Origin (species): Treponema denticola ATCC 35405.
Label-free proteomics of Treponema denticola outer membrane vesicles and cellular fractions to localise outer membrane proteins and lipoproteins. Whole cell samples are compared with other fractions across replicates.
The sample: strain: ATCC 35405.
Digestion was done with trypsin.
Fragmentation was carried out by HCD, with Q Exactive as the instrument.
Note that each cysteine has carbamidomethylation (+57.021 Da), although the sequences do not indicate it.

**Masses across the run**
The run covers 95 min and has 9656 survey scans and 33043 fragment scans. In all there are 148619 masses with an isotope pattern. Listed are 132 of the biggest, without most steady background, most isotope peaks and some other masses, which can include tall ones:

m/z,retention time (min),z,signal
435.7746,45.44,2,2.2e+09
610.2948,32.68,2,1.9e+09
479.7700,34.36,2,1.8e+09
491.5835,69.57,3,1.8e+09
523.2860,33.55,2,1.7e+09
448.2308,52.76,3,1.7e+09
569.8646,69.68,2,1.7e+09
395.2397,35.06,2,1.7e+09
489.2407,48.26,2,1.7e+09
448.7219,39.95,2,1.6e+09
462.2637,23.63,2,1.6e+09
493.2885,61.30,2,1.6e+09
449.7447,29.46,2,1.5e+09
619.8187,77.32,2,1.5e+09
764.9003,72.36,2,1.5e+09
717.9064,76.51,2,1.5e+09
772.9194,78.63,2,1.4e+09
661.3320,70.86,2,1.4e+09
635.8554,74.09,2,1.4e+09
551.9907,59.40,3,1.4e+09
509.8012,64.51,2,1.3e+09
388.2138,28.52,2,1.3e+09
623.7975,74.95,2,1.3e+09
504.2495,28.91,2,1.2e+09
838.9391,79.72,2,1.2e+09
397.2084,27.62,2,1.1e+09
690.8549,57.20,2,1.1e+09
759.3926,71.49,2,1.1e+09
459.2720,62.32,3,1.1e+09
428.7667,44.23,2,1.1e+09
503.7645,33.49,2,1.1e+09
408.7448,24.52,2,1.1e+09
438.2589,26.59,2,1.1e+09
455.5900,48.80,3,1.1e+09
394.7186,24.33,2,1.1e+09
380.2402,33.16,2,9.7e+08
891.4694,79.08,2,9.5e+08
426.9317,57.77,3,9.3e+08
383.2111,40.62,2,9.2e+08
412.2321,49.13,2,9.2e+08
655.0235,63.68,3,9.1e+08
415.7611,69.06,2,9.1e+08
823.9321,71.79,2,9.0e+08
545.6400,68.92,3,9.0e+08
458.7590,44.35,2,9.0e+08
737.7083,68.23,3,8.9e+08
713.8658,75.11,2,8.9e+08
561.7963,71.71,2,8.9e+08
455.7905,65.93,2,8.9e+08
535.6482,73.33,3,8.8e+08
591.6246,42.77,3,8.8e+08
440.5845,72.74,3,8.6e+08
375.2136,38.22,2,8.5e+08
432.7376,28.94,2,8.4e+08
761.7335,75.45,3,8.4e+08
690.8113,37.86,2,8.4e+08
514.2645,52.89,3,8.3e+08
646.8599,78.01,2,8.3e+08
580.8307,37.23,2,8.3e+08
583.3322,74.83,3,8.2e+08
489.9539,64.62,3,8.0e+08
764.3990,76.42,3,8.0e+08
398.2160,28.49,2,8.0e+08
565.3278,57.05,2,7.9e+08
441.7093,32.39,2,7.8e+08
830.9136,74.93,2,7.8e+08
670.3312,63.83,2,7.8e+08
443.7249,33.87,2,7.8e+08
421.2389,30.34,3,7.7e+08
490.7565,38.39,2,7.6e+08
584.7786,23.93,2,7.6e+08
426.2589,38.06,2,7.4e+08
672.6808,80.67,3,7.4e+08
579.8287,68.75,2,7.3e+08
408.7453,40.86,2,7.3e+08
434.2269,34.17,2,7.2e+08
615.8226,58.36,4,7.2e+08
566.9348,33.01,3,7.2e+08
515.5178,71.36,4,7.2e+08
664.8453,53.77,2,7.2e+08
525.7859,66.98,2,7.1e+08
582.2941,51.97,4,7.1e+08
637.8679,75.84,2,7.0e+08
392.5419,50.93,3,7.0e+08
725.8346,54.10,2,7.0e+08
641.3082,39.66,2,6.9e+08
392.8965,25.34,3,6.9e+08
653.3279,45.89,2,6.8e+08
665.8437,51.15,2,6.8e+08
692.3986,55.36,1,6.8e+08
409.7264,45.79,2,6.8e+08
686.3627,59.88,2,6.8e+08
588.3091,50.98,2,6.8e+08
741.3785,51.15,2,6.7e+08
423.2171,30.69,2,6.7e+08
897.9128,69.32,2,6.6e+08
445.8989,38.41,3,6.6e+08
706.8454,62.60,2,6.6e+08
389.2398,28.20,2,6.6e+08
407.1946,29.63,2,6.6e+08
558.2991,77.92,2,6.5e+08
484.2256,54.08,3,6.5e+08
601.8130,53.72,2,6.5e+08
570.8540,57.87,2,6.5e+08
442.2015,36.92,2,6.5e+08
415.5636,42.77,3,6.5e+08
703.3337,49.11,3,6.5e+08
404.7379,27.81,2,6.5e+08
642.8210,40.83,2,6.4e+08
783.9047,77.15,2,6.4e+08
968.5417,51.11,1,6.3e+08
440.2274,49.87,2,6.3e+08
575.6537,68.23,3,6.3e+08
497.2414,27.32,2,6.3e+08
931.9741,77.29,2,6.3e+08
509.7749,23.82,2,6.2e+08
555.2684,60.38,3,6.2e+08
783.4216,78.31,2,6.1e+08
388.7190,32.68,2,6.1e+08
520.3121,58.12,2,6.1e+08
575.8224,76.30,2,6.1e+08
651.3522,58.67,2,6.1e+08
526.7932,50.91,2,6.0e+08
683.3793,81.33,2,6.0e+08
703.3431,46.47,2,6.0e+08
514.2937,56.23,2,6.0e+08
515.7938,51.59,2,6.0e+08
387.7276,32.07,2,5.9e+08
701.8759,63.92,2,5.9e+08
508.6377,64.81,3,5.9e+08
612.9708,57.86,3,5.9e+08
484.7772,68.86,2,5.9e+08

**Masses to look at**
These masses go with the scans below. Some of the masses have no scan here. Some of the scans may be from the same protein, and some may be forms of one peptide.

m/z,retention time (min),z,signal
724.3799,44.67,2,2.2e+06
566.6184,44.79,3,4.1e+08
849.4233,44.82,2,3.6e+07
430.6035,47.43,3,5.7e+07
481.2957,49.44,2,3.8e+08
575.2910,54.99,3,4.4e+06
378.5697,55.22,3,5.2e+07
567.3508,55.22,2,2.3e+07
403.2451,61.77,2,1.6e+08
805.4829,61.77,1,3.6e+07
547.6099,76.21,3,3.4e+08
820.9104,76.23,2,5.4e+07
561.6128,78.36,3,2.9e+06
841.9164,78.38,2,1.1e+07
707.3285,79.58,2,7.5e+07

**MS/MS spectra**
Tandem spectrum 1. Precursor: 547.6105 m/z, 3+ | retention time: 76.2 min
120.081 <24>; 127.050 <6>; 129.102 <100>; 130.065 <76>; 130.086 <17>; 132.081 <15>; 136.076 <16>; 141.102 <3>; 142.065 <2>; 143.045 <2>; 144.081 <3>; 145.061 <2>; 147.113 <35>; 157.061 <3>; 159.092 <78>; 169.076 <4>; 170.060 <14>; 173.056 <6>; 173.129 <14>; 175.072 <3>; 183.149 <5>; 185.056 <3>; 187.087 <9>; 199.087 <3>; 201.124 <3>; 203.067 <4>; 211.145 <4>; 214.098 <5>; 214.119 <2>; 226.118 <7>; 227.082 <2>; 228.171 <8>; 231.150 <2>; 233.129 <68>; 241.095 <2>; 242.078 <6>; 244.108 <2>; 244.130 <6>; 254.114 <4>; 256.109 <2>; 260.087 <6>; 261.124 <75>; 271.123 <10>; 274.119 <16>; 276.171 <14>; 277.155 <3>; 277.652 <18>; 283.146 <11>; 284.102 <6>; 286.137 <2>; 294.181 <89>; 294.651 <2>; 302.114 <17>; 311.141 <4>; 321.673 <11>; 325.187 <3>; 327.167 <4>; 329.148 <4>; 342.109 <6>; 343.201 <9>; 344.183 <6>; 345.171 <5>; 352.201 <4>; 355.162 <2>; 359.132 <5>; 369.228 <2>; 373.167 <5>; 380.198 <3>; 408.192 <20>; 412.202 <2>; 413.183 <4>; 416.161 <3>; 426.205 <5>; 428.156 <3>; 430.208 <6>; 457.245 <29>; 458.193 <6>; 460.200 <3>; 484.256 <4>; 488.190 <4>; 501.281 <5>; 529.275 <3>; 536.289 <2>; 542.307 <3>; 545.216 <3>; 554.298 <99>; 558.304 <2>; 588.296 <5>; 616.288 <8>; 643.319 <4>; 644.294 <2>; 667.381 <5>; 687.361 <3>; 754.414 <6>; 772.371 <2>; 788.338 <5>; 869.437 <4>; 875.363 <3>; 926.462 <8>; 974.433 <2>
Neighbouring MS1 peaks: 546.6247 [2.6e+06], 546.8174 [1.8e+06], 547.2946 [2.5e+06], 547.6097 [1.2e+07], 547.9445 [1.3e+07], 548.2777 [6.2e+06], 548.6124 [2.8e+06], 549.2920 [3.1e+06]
Sequence: VKDWWGDSLPYFK [secure, 99%]
From: Oligopeptide/dipeptide ABC transporter, periplasmic peptide-binding protein, putative (TDE_0985, Q73P15)
Interpreted peaks:
* 147.113 = y1
* 294.181 = y2
* 457.245 = y3
* 554.298 = y4
* 277.652 = y4(2+)
* 667.381 = y5
* 754.414 = y6
* 869.437 = y7
* 926.462 = y8
* 228.171 = b2
* 343.201 = b3
* 529.275 = b4
* 772.371 = b6
* 974.433 = b8
* 129.102 = y1-H2O
* 130.086 = y1-NH3
* 276.171 = y2-H2O
* 277.155 = y2-NH3
* 536.289 = y4-H2O
* 211.145 = b2-NH3
* 325.187 = b3-H2O
* 501.281 = a4
* 242.078 = int(GDS-H2O)
* 260.087 = int(GDS)
* 359.132 = int(WGD)
* 408.192 = int(PYF)
* 430.208 = int(KDW)
* 488.190 = int(DWW)
* 545.216 = int(DWWG)
* 616.288 = int(KDWW)
* 120.081 = imm(F)
* 136.076 = imm(Y)
* 159.092 = imm(W)

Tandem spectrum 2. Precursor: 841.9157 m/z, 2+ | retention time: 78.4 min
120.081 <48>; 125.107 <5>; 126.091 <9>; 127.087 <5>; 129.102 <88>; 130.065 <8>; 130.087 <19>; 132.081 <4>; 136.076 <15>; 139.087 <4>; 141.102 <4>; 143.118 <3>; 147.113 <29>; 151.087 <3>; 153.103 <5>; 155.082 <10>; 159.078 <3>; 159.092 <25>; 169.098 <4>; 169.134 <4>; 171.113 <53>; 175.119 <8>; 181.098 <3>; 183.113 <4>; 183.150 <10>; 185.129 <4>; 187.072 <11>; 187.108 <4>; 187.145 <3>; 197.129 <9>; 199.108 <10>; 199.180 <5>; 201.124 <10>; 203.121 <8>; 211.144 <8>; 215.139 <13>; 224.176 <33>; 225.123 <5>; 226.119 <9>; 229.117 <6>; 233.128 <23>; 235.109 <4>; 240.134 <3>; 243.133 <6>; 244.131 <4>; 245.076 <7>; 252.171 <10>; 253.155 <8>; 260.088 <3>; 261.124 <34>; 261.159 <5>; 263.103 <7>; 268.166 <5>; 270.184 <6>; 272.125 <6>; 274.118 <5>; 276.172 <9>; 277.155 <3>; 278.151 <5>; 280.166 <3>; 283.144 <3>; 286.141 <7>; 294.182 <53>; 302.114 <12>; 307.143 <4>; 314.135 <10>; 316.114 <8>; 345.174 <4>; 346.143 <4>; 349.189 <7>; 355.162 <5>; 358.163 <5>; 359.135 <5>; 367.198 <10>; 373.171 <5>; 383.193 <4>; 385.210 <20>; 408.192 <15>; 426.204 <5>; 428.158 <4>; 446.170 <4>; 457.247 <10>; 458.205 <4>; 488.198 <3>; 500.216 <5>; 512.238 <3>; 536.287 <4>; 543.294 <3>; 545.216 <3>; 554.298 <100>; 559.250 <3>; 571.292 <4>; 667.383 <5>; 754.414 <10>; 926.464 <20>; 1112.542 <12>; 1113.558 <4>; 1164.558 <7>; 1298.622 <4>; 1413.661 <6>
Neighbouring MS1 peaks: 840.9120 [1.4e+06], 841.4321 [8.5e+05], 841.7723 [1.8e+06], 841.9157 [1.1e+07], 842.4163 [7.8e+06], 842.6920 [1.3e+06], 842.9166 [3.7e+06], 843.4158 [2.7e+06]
Compared with scan 1, this peptide measures about 42.01 Da heavier. Recurring here: that scan's y1, y2, y3, y4, y5, y6 and y8. Moved by the same mass: that scan's b2 to 270.184, b3 to 385.210, b4 to 571.292.
Sequence: [Acetyl]-VKDWWGDSLPYFK [probable, 90%]
From: Oligopeptide/dipeptide ABC transporter, periplasmic peptide-binding protein, putative (TDE_0985, Q73P15)
Interpreted peaks:
* 147.113 = y1
* 294.182 = y2
* 457.247 = y3
* 554.298 = y4
* 667.383 = y5
* 754.414 = y6
* 926.464 = y8
* 1112.542 = y9
* 1298.622 = y10
* 1413.661 = y11
* 270.184 = b2
* 385.210 = b3
* 571.292 = b4
* 129.102 = y1-H2O
* 130.087 = y1-NH3
* 276.172 = y2-H2O
* 277.155 = y2-NH3
* 536.287 = y4-H2O
* 252.171 = b2-H2O
* 253.155 = b2-NH3
* 367.198 = b3-H2O
* 500.216 = b8-NH3(2+)
* 543.294 = a4
* 260.088 = int(GDS)
* 359.135 = int(WGD)
* 373.171 = int(GDSL)
* 408.192 = int(PYF)
* 446.170 = int(WGDS)
* 488.198 = int(DWW)
* 545.216 = int(DWWG)
* 120.081 = imm(F)
* 136.076 = imm(Y)
* 159.092 = imm(W)

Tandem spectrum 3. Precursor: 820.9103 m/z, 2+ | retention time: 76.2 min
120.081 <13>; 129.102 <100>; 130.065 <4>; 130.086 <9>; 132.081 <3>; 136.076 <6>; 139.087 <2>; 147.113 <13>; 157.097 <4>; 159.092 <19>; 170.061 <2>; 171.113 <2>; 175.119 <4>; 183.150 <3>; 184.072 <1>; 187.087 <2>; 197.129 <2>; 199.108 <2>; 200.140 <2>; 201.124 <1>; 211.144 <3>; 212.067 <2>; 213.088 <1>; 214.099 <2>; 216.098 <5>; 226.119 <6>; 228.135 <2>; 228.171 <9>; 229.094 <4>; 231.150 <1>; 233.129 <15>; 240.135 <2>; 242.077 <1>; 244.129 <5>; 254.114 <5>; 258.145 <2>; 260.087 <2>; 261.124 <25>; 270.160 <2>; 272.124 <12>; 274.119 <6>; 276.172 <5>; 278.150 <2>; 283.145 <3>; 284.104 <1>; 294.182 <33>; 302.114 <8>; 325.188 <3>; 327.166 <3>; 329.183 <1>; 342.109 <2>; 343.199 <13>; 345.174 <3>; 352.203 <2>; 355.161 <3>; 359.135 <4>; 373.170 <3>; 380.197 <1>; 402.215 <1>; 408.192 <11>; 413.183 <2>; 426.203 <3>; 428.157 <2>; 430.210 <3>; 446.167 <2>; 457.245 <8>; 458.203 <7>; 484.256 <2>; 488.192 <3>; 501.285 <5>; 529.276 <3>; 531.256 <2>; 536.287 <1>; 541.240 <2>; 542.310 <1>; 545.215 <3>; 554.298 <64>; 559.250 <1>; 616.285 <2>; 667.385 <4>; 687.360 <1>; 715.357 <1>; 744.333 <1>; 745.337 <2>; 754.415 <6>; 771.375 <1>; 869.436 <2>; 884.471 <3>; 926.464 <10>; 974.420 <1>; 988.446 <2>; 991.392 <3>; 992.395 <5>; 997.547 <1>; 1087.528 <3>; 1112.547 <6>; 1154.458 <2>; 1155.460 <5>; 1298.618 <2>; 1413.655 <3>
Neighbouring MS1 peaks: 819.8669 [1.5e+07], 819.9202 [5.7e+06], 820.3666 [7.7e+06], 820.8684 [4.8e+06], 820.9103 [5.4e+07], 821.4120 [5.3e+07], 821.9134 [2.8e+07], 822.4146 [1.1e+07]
Same neutral mass as scan 1, at another charge and at about the same time. Recurring here: scan 1's y1, y2, y3, y4, y5, y6, y7 and y8.
Sequence: VKDWWGDSLPYFK [secure, 99%]
From: Oligopeptide/dipeptide ABC transporter, periplasmic peptide-binding protein, putative (TDE_0985, Q73P15)
Interpreted peaks:
* 147.113 = y1
* 294.182 = y2
* 457.245 = y3
* 554.298 = y4
* 667.385 = y5
* 754.415 = y6
* 869.436 = y7
* 926.464 = y8
* 1112.547 = y9
* 1298.618 = y10
* 1413.655 = y11
* 771.375 = y12(2+)
* 228.171 = b2
* 343.199 = b3
* 529.276 = b4
* 715.357 = b5
* 1087.528 = b9
* 129.102 = y1-H2O
* 130.086 = y1-NH3
* 276.172 = y2-H2O
* 536.287 = y4-H2O
* 211.144 = b2-NH3
* 325.188 = b3-H2O
* 501.285 = a4
* 687.360 = a5
* 201.124 = int(SL)
* 233.129 = int(PY-CO)
* 242.077 = int(GDS-H2O)
* 244.129 = int(KD)
* 260.087 = int(GDS)
* 261.124 = int(PY)
* 274.119 = int(DW-CO)
* 302.114 = int(DW)
* 359.135 = int(WGD)
* 373.170 = int(GDSL)
* 408.192 = int(PYF)
* 430.210 = int(KDW)
* 446.167 = int(WGDS)
* 488.192 = int(DWW)
* 545.215 = int(DWWG)
* 616.285 = int(KDWW)
* 120.081 = imm(F)
* 136.076 = imm(Y)
* 159.092 = imm(W)

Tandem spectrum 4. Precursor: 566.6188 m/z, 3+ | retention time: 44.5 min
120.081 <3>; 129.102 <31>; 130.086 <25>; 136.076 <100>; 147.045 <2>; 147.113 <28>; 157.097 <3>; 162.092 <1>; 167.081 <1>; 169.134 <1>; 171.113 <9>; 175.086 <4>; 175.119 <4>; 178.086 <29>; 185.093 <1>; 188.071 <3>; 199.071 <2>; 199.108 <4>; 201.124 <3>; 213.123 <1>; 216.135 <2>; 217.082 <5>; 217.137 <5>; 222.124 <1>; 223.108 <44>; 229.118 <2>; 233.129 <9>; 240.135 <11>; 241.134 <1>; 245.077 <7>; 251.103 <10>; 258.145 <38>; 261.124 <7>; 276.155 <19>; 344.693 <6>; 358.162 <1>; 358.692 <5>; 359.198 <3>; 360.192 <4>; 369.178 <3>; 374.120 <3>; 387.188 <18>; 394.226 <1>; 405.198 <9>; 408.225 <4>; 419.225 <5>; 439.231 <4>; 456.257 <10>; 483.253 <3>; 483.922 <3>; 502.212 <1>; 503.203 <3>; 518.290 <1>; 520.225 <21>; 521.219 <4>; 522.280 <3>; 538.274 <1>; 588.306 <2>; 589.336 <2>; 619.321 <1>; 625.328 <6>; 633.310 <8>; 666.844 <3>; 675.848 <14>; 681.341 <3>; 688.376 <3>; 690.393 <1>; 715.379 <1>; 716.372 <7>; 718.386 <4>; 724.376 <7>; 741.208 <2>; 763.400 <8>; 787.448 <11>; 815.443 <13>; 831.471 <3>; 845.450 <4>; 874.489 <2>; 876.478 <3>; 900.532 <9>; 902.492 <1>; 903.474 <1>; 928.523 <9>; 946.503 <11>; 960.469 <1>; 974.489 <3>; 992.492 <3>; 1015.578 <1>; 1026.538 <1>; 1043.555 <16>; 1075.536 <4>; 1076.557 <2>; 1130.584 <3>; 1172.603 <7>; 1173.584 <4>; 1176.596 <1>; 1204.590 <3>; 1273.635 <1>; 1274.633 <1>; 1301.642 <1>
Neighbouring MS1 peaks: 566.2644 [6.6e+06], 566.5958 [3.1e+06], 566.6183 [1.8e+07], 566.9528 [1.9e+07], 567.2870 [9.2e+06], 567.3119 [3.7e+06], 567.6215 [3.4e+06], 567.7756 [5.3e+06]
Sequence: YSPTTRPYVLDEEK [secure, 99%]
From: Oligopeptide/dipeptide ABC transporter, periplasmic peptide-binding protein, putative (TDE_0985, Q73P15)
Interpreted peaks:
* 147.113 = y1
* 276.155 = y2
* 405.198 = y3
* 520.225 = y4
* 633.310 = y5
* 992.492 = y8
* 625.328 = y10(2+)
* 675.848 = y11(2+)
* 724.376 = y12(2+)
* 483.253 = y12(3+)
* 251.103 = b2
* 129.102 = y1-H2O
* 130.086 = y1-NH3
* 258.145 = y2-H2O
* 387.188 = y3-H2O
* 502.212 = y4-H2O
* 503.203 = y4-NH3
* 974.489 = y8-H2O
* 1130.584 = y9-H2O
* 666.844 = y11-H2O(2+)
* 223.108 = a2
* 157.097 = int(SP-CO)
* 167.081 = int(SP-H2O)
* 171.113 = int(PT-CO)
* 185.093 = int(SP)
* 199.108 = int(PT)
* 201.124 = int(LD-CO)
* 217.082 = int(DE-CO)
* 229.118 = int(LD)
* 233.129 = int(PY-CO)
* 245.077 = int(DE)
* 261.124 = int(PY)
* 358.162 = int(LDE)
* 360.192 = int(PYV)
* 374.120 = int(DEE)
* 456.257 = int(PTTR)
* 588.306 = int(PYVLD)
* 716.372 = int(PTTRPY)
* 136.076 = imm(Y)

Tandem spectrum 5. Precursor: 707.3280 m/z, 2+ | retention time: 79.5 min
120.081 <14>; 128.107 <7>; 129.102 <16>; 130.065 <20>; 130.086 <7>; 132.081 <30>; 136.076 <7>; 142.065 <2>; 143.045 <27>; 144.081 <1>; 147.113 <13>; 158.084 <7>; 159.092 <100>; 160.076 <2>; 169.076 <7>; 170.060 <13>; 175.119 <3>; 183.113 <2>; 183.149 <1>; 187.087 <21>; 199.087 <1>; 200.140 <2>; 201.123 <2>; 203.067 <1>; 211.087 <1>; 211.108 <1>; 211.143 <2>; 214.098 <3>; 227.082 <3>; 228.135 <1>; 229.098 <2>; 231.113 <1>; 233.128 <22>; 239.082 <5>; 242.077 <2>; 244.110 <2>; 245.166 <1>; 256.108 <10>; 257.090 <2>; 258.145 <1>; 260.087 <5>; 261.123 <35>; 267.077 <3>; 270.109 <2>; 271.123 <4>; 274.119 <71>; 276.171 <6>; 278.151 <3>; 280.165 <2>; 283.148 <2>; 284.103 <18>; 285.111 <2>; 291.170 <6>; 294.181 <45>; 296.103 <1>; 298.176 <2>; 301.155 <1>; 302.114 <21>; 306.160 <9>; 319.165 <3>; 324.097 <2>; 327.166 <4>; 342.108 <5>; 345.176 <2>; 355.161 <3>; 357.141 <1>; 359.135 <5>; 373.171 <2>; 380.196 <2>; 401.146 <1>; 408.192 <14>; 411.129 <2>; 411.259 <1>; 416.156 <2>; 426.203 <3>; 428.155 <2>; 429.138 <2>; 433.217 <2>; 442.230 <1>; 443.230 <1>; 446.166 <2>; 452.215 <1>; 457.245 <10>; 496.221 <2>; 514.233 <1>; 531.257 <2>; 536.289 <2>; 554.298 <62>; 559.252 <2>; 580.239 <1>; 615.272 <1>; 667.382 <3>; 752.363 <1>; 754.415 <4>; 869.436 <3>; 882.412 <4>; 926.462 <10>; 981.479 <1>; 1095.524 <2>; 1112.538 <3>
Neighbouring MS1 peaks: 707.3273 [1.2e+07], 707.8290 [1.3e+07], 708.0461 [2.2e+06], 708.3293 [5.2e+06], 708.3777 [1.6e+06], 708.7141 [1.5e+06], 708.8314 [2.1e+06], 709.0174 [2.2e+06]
Against scan 3, this peptide measures about 227.16 Da lighter. The peaks in common include scan 3's y2, y3, y4, y5, y6, y7, y8 and y9. Moved by the same mass: scan 3's b4 to 302.114 (b2 here).
Sequence: DWWGDSLPYFK [probable, 95%]
From: Oligopeptide/dipeptide ABC transporter, periplasmic peptide-binding protein, putative (TDE_0985, Q73P15)
Interpreted peaks:
* 147.113 = y1
* 294.181 = y2
* 457.245 = y3
* 554.298 = y4
* 667.382 = y5
* 754.415 = y6
* 869.436 = y7
* 926.462 = y8
* 1112.538 = y9
* 302.114 = b2
* 129.102 = y1-H2O
* 130.086 = y1-NH3
* 276.171 = y2-H2O
* 536.289 = y4-H2O
* 1095.524 = y9-NH3
* 284.103 = b2-H2O
* 274.119 = a2
* 183.113 = int(SL-H2O)
* 183.149 = int(LP-CO)
* 201.123 = int(SL)
* 203.067 = int(DS)
* 211.143 = int(LP)
* 233.128 = int(PY-CO)
* 242.077 = int(GDS-H2O)
* 244.110 = int(WG)
* 260.087 = int(GDS)
* 261.123 = int(PY)
* 280.165 = int(SLP-H2O)
* 298.176 = int(SLP)
* 359.135 = int(WGD)
* 373.171 = int(GDSL)
* 408.192 = int(PYF)
* 446.166 = int(WGDS)
* 120.081 = imm(F)
* 136.076 = imm(Y)
* 159.092 = imm(W)

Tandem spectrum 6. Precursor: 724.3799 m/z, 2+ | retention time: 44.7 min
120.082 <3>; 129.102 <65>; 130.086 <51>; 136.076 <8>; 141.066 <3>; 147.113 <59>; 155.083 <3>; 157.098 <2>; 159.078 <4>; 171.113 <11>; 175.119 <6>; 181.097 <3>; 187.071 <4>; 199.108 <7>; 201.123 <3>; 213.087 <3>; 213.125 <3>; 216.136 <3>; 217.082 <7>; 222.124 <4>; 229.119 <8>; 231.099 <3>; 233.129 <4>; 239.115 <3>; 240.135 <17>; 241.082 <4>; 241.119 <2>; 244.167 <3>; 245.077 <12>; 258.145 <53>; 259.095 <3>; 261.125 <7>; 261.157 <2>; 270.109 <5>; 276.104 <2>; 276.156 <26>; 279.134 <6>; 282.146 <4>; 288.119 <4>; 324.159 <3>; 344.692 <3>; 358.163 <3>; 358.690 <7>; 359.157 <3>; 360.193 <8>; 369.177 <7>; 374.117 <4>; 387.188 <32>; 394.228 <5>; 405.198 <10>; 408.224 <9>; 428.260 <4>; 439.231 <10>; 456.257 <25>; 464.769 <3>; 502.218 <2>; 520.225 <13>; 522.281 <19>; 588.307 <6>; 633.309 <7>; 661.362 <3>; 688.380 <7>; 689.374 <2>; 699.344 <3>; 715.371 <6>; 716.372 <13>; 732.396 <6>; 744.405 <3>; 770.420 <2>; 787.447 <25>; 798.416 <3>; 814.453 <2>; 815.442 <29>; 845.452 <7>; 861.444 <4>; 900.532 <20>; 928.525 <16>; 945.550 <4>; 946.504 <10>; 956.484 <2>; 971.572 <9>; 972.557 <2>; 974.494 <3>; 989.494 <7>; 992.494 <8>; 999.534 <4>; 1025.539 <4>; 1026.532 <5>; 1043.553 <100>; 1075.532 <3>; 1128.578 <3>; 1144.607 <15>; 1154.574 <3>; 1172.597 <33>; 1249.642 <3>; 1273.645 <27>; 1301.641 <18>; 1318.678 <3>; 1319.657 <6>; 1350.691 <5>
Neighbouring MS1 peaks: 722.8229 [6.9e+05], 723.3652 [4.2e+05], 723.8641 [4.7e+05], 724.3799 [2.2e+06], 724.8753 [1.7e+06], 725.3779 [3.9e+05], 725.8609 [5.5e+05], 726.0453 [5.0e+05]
Against scan 4, the neutral mass is about 250.09 Da lighter. Recurring here: that scan's y1, y2, y3, y4, y5 and y8.
Sequence: PTTRPYVLDEEK [probable, 90%]
From: Oligopeptide/dipeptide ABC transporter, periplasmic peptide-binding protein, putative (TDE_0985, Q73P15)
Interpreted peaks:
* 147.113 = y1
* 276.156 = y2
* 405.198 = y3
* 520.225 = y4
* 633.309 = y5
* 992.494 = y8
* 1249.642 = y10
* 1350.691 = y11
* 199.108 = b2
* 456.257 = b4
* 716.372 = b6
* 358.690 = b6(2+)
* 815.442 = b7
* 408.224 = b7(2+)
* 928.525 = b8
* 464.769 = b8(2+)
* 1043.553 = b9
* 522.281 = b9(2+)
* 1172.597 = b10
* 1301.641 = b11
* 129.102 = y1-H2O
* 130.086 = y1-NH3
* 258.145 = y2-H2O
* 387.188 = y3-H2O
* 502.218 = y4-H2O
* 181.097 = b2-H2O
* 282.146 = b3-H2O
* 439.231 = b4-NH3
* 699.344 = b6-NH3
* 798.416 = b7-NH3
* 1025.539 = b9-H2O
* 1026.532 = b9-NH3
* 171.113 = a2
* 428.260 = a4
* 688.380 = a6
* 787.447 = a7
* 900.532 = a8
* 1144.607 = a10
* 1273.645 = a11
* 715.371 = p-H2O(2+)
* 201.123 = int(LD-CO)
* 217.082 = int(DE-CO)
* 229.119 = int(LD)
* 231.099 = int(EE-CO)
* 233.129 = int(PY-CO)
* 241.082 = int(EE-H2O)
* 245.077 = int(DE)
* 259.095 = int(EE)
* 261.125 = int(PY)
* 358.163 = int(LDE)
* 360.193 = int(PYV)
* 374.117 = int(DEE)
* 588.307 = int(PYVLD)
* 136.076 = imm(Y)

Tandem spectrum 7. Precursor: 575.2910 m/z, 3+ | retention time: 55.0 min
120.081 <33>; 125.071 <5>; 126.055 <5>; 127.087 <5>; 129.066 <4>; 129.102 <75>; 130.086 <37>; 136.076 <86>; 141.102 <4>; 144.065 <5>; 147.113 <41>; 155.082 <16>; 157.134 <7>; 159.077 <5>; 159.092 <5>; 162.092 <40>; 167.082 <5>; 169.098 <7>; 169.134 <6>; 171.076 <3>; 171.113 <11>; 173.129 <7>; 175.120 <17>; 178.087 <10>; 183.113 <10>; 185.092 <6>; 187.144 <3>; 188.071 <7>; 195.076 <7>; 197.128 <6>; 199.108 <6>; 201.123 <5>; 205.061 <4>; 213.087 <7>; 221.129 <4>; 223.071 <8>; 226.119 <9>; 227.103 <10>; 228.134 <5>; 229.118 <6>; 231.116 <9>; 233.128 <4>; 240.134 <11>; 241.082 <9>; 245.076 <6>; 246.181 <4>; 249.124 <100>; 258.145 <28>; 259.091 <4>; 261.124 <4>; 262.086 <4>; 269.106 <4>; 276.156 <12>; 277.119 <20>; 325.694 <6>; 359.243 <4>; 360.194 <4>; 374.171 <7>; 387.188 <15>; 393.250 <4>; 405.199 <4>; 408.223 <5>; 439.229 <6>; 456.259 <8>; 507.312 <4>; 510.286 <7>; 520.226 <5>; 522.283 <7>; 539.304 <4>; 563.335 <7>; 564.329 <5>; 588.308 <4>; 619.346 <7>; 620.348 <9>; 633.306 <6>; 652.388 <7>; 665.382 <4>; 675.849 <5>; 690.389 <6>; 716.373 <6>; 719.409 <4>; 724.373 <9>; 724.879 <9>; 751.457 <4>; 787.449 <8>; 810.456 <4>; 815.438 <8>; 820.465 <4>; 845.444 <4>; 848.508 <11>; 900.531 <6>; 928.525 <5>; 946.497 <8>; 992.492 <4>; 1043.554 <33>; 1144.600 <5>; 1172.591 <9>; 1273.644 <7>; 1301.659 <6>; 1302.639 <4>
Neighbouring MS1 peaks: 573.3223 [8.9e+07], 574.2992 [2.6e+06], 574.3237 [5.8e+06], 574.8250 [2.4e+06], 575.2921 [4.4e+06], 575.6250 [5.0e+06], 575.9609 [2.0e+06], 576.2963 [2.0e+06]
Relative to scan 4, the neutral mass is about 26.02 Da heavier. Shared peaks include scan 4's y1, y2, y3, y4, y5, y11(2+) and y12(2+). Shifted by that mass: that scan's b2 to 277.119.
Sequence: [Delta:H(2)C(2)]-YSPTTRPYVLDEEK [probable, 85%]; alternatively none of these [outside chance, 15%]
From: Oligopeptide/dipeptide ABC transporter, periplasmic peptide-binding protein, putative (TDE_0985, Q73P15)
Interpreted peaks:
* 147.113 = y1
* 276.156 = y2
* 405.199 = y3
* 520.226 = y4
* 633.306 = y5
* 675.849 = y11(2+)
* 724.373 = y12(2+)
* 277.119 = b2
* 374.171 = b3
* 992.492 = b8
* 129.102 = y1-H2O
* 130.086 = y1-NH3
* 258.145 = y2-H2O
* 387.188 = y3-H2O
* 1301.659 = b11-H2O
* 1302.639 = b11-NH3
* 162.092 = a1
* 249.124 = a2
* 167.082 = int(SP-H2O)
* 171.113 = int(PT-CO)
* 185.092 = int(SP)
* 199.108 = int(PT)
* 201.123 = int(LD-CO)
* 229.118 = int(LD)
* 233.128 = int(PY-CO)
* 241.082 = int(EE-H2O)
* 245.076 = int(DE)
* 259.091 = int(EE)
* 261.124 = int(PY)
* 360.194 = int(PYV)
* 456.259 = int(PTTR)
* 588.308 = int(PYVLD)
* 716.373 = int(PTTRPY)
* 136.076 = imm(Y)
* 724.879 = y12(2+)+i

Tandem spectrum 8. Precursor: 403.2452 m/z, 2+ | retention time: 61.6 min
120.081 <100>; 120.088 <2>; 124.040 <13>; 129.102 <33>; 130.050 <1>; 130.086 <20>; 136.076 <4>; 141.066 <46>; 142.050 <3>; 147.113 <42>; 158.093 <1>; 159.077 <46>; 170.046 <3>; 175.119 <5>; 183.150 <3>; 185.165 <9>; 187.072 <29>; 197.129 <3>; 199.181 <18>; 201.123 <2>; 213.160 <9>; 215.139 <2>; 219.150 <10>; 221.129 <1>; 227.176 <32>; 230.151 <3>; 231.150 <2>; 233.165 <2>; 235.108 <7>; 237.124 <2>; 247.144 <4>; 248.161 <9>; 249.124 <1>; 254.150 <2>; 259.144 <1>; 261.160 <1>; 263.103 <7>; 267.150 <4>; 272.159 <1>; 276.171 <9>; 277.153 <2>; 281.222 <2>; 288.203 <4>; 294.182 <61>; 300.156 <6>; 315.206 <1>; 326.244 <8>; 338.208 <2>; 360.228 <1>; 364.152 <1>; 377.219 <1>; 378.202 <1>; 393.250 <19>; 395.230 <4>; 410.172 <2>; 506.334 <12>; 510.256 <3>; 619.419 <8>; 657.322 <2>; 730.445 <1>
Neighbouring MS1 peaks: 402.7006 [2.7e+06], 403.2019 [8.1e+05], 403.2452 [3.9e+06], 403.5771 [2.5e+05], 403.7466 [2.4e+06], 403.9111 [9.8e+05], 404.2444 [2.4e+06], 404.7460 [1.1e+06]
Sequence: GELLVFK [secure, 99%]
From: Oligopeptide/dipeptide ABC transporter, periplasmic peptide-binding protein, putative (TDE_0985, Q73P15)
Interpreted peaks:
* 147.113 = y1
* 294.182 = y2
* 393.250 = y3
* 506.334 = y4
* 619.419 = y5
* 187.072 = b2
* 300.156 = b3
* 129.102 = y1-H2O
* 130.086 = y1-NH3
* 276.171 = y2-H2O
* 277.153 = y2-NH3
* 730.445 = y6-H2O
* 395.230 = b4-H2O
* 159.077 = a2
* 272.159 = a3
* 185.165 = int(LV-CO)
* 199.181 = int(LL-CO)
* 213.160 = int(LV)
* 219.150 = int(VF-CO)
* 227.176 = int(LL)
* 247.144 = int(VF)
* 326.244 = int(LLV)
* 360.228 = int(LVF)
* 120.081 = imm(F)

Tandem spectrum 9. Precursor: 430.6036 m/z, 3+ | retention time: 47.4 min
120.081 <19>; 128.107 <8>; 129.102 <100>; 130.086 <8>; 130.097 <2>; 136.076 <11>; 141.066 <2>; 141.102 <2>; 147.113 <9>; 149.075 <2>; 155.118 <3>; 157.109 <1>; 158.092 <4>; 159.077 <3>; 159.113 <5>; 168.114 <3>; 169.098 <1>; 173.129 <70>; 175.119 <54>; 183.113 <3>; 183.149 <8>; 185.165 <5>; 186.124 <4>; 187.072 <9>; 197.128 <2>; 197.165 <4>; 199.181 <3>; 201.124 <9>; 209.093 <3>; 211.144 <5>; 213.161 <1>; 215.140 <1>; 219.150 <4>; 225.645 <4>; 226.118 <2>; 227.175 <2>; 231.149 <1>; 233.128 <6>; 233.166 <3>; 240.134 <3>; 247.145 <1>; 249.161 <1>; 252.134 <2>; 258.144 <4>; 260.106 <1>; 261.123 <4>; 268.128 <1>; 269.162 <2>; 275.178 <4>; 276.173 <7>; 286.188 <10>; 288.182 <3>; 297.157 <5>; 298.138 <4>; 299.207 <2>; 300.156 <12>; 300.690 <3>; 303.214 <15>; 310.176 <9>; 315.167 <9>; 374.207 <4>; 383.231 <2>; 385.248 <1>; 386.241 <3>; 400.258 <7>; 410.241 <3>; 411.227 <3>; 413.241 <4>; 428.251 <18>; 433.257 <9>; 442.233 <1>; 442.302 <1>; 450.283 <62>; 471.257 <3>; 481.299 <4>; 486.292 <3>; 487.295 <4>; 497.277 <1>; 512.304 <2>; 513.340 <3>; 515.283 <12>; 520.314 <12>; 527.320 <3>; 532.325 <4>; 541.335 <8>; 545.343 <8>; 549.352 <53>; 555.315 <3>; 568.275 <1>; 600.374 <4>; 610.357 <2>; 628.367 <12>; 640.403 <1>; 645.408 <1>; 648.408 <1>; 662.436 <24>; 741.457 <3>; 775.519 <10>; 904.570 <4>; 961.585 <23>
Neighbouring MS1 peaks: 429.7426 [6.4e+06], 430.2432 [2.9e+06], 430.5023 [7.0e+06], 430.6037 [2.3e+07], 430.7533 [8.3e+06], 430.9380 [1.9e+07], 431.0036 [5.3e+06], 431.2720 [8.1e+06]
Sequence: TVKGELLVFKR [secure, 99%]
From: Oligopeptide/dipeptide ABC transporter, periplasmic peptide-binding protein, putative (TDE_0985, Q73P15)
Interpreted peaks:
* 175.119 = y1
* 303.214 = y2
* 450.283 = y3
* 225.645 = y3(2+)
* 549.352 = y4
* 275.178 = y4(2+)
* 662.436 = y5
* 775.519 = y6
* 904.570 = y7
* 961.585 = y8
* 481.299 = y8(2+)
* 545.343 = y9(2+)
* 201.124 = b2
* 386.241 = b4
* 515.283 = b5
* 258.144 = b5(2+)
* 628.367 = b6
* 741.457 = b7
* 157.109 = y1-H2O
* 158.092 = y1-NH3
* 286.188 = y2-NH3
* 433.257 = y3-NH3
* 532.325 = y4-NH3
* 645.408 = y5-NH3
* 183.113 = b2-H2O
* 497.277 = b5-H2O
* 610.357 = b6-H2O
* 173.129 = a2
* 600.374 = a6
* 159.077 = int(GE-CO)
* 185.165 = int(LV-CO)
* 186.124 = int(KG)
* 187.072 = int(GE)
* 199.181 = int(LL-CO)
* 213.161 = int(LV)
* 219.150 = int(VF-CO)
* 227.175 = int(LL)
* 247.145 = int(VF)
* 276.173 = int(FK)
* 297.157 = int(KGE-H2O)
* 300.156 = int(GEL)
* 315.167 = int(KGE)
* 413.241 = int(GELL)
* 428.251 = int(KGEL)
* 120.081 = imm(F)

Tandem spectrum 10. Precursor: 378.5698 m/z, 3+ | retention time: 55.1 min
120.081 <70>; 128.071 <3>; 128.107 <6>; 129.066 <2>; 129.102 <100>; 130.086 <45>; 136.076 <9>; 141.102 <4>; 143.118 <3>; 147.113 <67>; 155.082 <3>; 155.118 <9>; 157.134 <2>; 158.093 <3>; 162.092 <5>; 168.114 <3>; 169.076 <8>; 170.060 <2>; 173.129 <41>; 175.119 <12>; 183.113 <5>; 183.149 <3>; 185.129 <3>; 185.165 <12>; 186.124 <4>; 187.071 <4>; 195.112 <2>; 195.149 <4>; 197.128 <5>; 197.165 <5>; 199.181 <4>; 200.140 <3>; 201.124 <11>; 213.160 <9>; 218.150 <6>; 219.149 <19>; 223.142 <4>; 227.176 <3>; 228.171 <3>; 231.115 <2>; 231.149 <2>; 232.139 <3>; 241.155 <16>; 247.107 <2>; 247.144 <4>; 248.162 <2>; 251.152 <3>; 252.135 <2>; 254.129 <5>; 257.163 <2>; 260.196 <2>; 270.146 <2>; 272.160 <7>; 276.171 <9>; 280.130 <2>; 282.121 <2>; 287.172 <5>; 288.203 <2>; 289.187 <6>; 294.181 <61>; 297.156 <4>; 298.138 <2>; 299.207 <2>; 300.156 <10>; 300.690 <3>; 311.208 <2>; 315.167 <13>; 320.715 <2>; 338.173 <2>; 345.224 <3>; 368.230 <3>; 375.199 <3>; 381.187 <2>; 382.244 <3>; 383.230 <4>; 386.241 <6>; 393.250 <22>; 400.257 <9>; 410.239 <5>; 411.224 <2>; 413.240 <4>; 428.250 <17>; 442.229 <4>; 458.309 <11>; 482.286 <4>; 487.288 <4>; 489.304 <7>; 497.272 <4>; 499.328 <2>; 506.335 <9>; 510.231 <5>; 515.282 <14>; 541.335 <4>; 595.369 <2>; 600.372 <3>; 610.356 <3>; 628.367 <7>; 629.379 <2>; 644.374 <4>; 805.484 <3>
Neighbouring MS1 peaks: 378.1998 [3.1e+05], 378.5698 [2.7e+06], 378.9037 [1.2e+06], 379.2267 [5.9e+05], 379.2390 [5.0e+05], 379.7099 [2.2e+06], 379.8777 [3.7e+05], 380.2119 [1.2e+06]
Against scan 9, the neutral mass is about 156.10 Da lighter. Recurring here: that scan's b2, b4, b5 and b6. Moved by the same mass, divided by the ion's charge: that scan's y2 to 147.113 (y1 here), y3 to 294.181 (y2 here), y4 to 393.250 (y3 here), y4(2+) to 197.128 (y3(2+) here), y5 to 506.335 (y4 here).
Sequence: TVKGELLVFK [secure, 99%]
From: Oligopeptide/dipeptide ABC transporter, periplasmic peptide-binding protein, putative (TDE_0985, Q73P15)
Interpreted peaks:
* 147.113 = y1
* 294.181 = y2
* 393.250 = y3
* 197.128 = y3(2+)
* 506.335 = y4
* 805.484 = y7
* 201.124 = b2
* 386.241 = b4
* 515.282 = b5
* 628.367 = b6
* 129.102 = y1-H2O
* 130.086 = y1-NH3
* 276.171 = y2-H2O
* 489.304 = y4-NH3
* 183.113 = b2-H2O
* 311.208 = b3-H2O
* 368.230 = b4-H2O
* 497.272 = b5-H2O
* 610.356 = b6-H2O
* 173.129 = a2
* 487.288 = a5
* 600.372 = a6
* 185.165 = int(LV-CO)
* 186.124 = int(KG)
* 187.071 = int(GE)
* 199.181 = int(LL-CO)
* 213.160 = int(LV)
* 219.149 = int(VF-CO)
* 227.176 = int(LL)
* 228.171 = int(VK)
* 247.144 = int(VF)
* 297.156 = int(KGE-H2O)
* 300.156 = int(GEL)
* 315.167 = int(KGE)
* 413.240 = int(GELL)
* 428.250 = int(KGEL)
* 120.081 = imm(F)

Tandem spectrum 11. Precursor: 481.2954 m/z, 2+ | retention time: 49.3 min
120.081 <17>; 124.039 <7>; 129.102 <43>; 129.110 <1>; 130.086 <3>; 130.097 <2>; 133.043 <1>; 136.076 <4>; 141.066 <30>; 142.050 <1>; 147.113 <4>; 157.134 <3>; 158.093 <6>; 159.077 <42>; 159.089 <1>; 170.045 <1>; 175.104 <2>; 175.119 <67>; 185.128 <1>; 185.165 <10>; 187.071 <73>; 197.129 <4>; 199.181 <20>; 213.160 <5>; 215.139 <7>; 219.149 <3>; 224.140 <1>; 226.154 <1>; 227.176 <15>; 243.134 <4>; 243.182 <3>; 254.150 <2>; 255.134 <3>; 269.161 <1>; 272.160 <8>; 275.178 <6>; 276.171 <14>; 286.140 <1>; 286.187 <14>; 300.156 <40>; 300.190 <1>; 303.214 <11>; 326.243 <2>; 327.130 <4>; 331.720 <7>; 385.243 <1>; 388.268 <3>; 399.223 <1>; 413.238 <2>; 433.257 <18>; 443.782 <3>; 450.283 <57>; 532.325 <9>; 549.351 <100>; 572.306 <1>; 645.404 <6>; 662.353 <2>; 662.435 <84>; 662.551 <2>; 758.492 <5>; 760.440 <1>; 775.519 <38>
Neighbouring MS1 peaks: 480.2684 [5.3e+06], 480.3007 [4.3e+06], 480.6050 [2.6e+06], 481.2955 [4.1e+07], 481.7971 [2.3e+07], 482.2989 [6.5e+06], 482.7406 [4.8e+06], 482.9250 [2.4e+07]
Relative to scan 8, the neutral mass is about 156.10 Da heavier. The peaks in common include scan 8's b2 and b3. Moved by the same mass: scan 8's y1 to 303.214 (y2 here), y2 to 450.283 (y3 here), y3 to 549.351 (y4 here), y4 to 662.435 (y5 here), y5 to 775.519 (y6 here).
Sequence: GELLVFKR [secure, 99%]
From: Oligopeptide/dipeptide ABC transporter, periplasmic peptide-binding protein, putative (TDE_0985, Q73P15)
Interpreted peaks:
* 175.119 = y1
* 303.214 = y2
* 450.283 = y3
* 549.351 = y4
* 275.178 = y4(2+)
* 662.435 = y5
* 331.720 = y5(2+)
* 775.519 = y6
* 388.268 = y6(2+)
* 187.071 = b2
* 300.156 = b3
* 413.238 = b4
* 158.093 = y1-NH3
* 286.187 = y2-NH3
* 433.257 = y3-NH3
* 532.325 = y4-NH3
* 645.404 = y5-NH3
* 758.492 = y6-NH3
* 443.782 = y7-H2O(2+)
* 159.077 = a2
* 272.160 = a3
* 385.243 = a4
* 185.165 = int(LV-CO)
* 199.181 = int(LL-CO)
* 213.160 = int(LV)
* 215.139 = int(EL-CO)
* 227.176 = int(LL)
* 243.134 = int(EL)
* 276.171 = int(FK)
* 326.243 = int(LLV)
* 120.081 = imm(F)

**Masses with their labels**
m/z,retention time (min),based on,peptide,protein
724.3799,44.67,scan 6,PTTRPYVLDEEK,"Oligopeptide/dipeptide ABC transporter, periplasmic peptide-binding protein, putative (Q73P15)"
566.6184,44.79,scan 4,YSPTTRPYVLDEEK,"Oligopeptide/dipeptide ABC transporter, periplasmic peptide-binding protein, putative (Q73P15)"
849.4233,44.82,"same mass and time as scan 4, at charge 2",YSPTTRPYVLDEEK,"Oligopeptide/dipeptide ABC transporter, periplasmic peptide-binding protein, putative (Q73P15)"
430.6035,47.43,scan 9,TVKGELLVFKR,"Oligopeptide/dipeptide ABC transporter, periplasmic peptide-binding protein, putative (Q73P15)"
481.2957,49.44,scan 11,GELLVFKR,"Oligopeptide/dipeptide ABC transporter, periplasmic peptide-binding protein, putative (Q73P15)"
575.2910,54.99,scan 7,[Delta:H(2)C(2)]-YSPTTRPYVLDEEK,"Oligopeptide/dipeptide ABC transporter, periplasmic peptide-binding protein, putative (Q73P15)"
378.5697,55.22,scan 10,TVKGELLVFK,"Oligopeptide/dipeptide ABC transporter, periplasmic peptide-binding protein, putative (Q73P15)"
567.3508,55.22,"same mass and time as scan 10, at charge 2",TVKGELLVFK,"Oligopeptide/dipeptide ABC transporter, periplasmic peptide-binding protein, putative (Q73P15)"
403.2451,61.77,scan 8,GELLVFK,"Oligopeptide/dipeptide ABC transporter, periplasmic peptide-binding protein, putative (Q73P15)"
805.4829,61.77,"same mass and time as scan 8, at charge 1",GELLVFK,"Oligopeptide/dipeptide ABC transporter, periplasmic peptide-binding protein, putative (Q73P15)"
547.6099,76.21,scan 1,VKDWWGDSLPYFK,"Oligopeptide/dipeptide ABC transporter, periplasmic peptide-binding protein, putative (Q73P15)"
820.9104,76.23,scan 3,VKDWWGDSLPYFK,"Oligopeptide/dipeptide ABC transporter, periplasmic peptide-binding protein, putative (Q73P15)"
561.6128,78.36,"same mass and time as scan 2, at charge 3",[Acetyl]-VKDWWGDSLPYFK,"Oligopeptide/dipeptide ABC transporter, periplasmic peptide-binding protein, putative (Q73P15)"
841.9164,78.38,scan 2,[Acetyl]-VKDWWGDSLPYFK,"Oligopeptide/dipeptide ABC transporter, periplasmic peptide-binding protein, putative (Q73P15)"
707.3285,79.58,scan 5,DWWGDSLPYFK,"Oligopeptide/dipeptide ABC transporter, periplasmic peptide-binding protein, putative (Q73P15)"

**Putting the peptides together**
- Scans 1, 2, 3, 4, 5, 6, 7, 8, 9, 10 and 11: 8 peptides of Oligopeptide/dipeptide ABC transporter, periplasmic peptide-binding protein, putative (TDE_0985, Q73P15). These scans cover residues 250-287 of its 645 residues.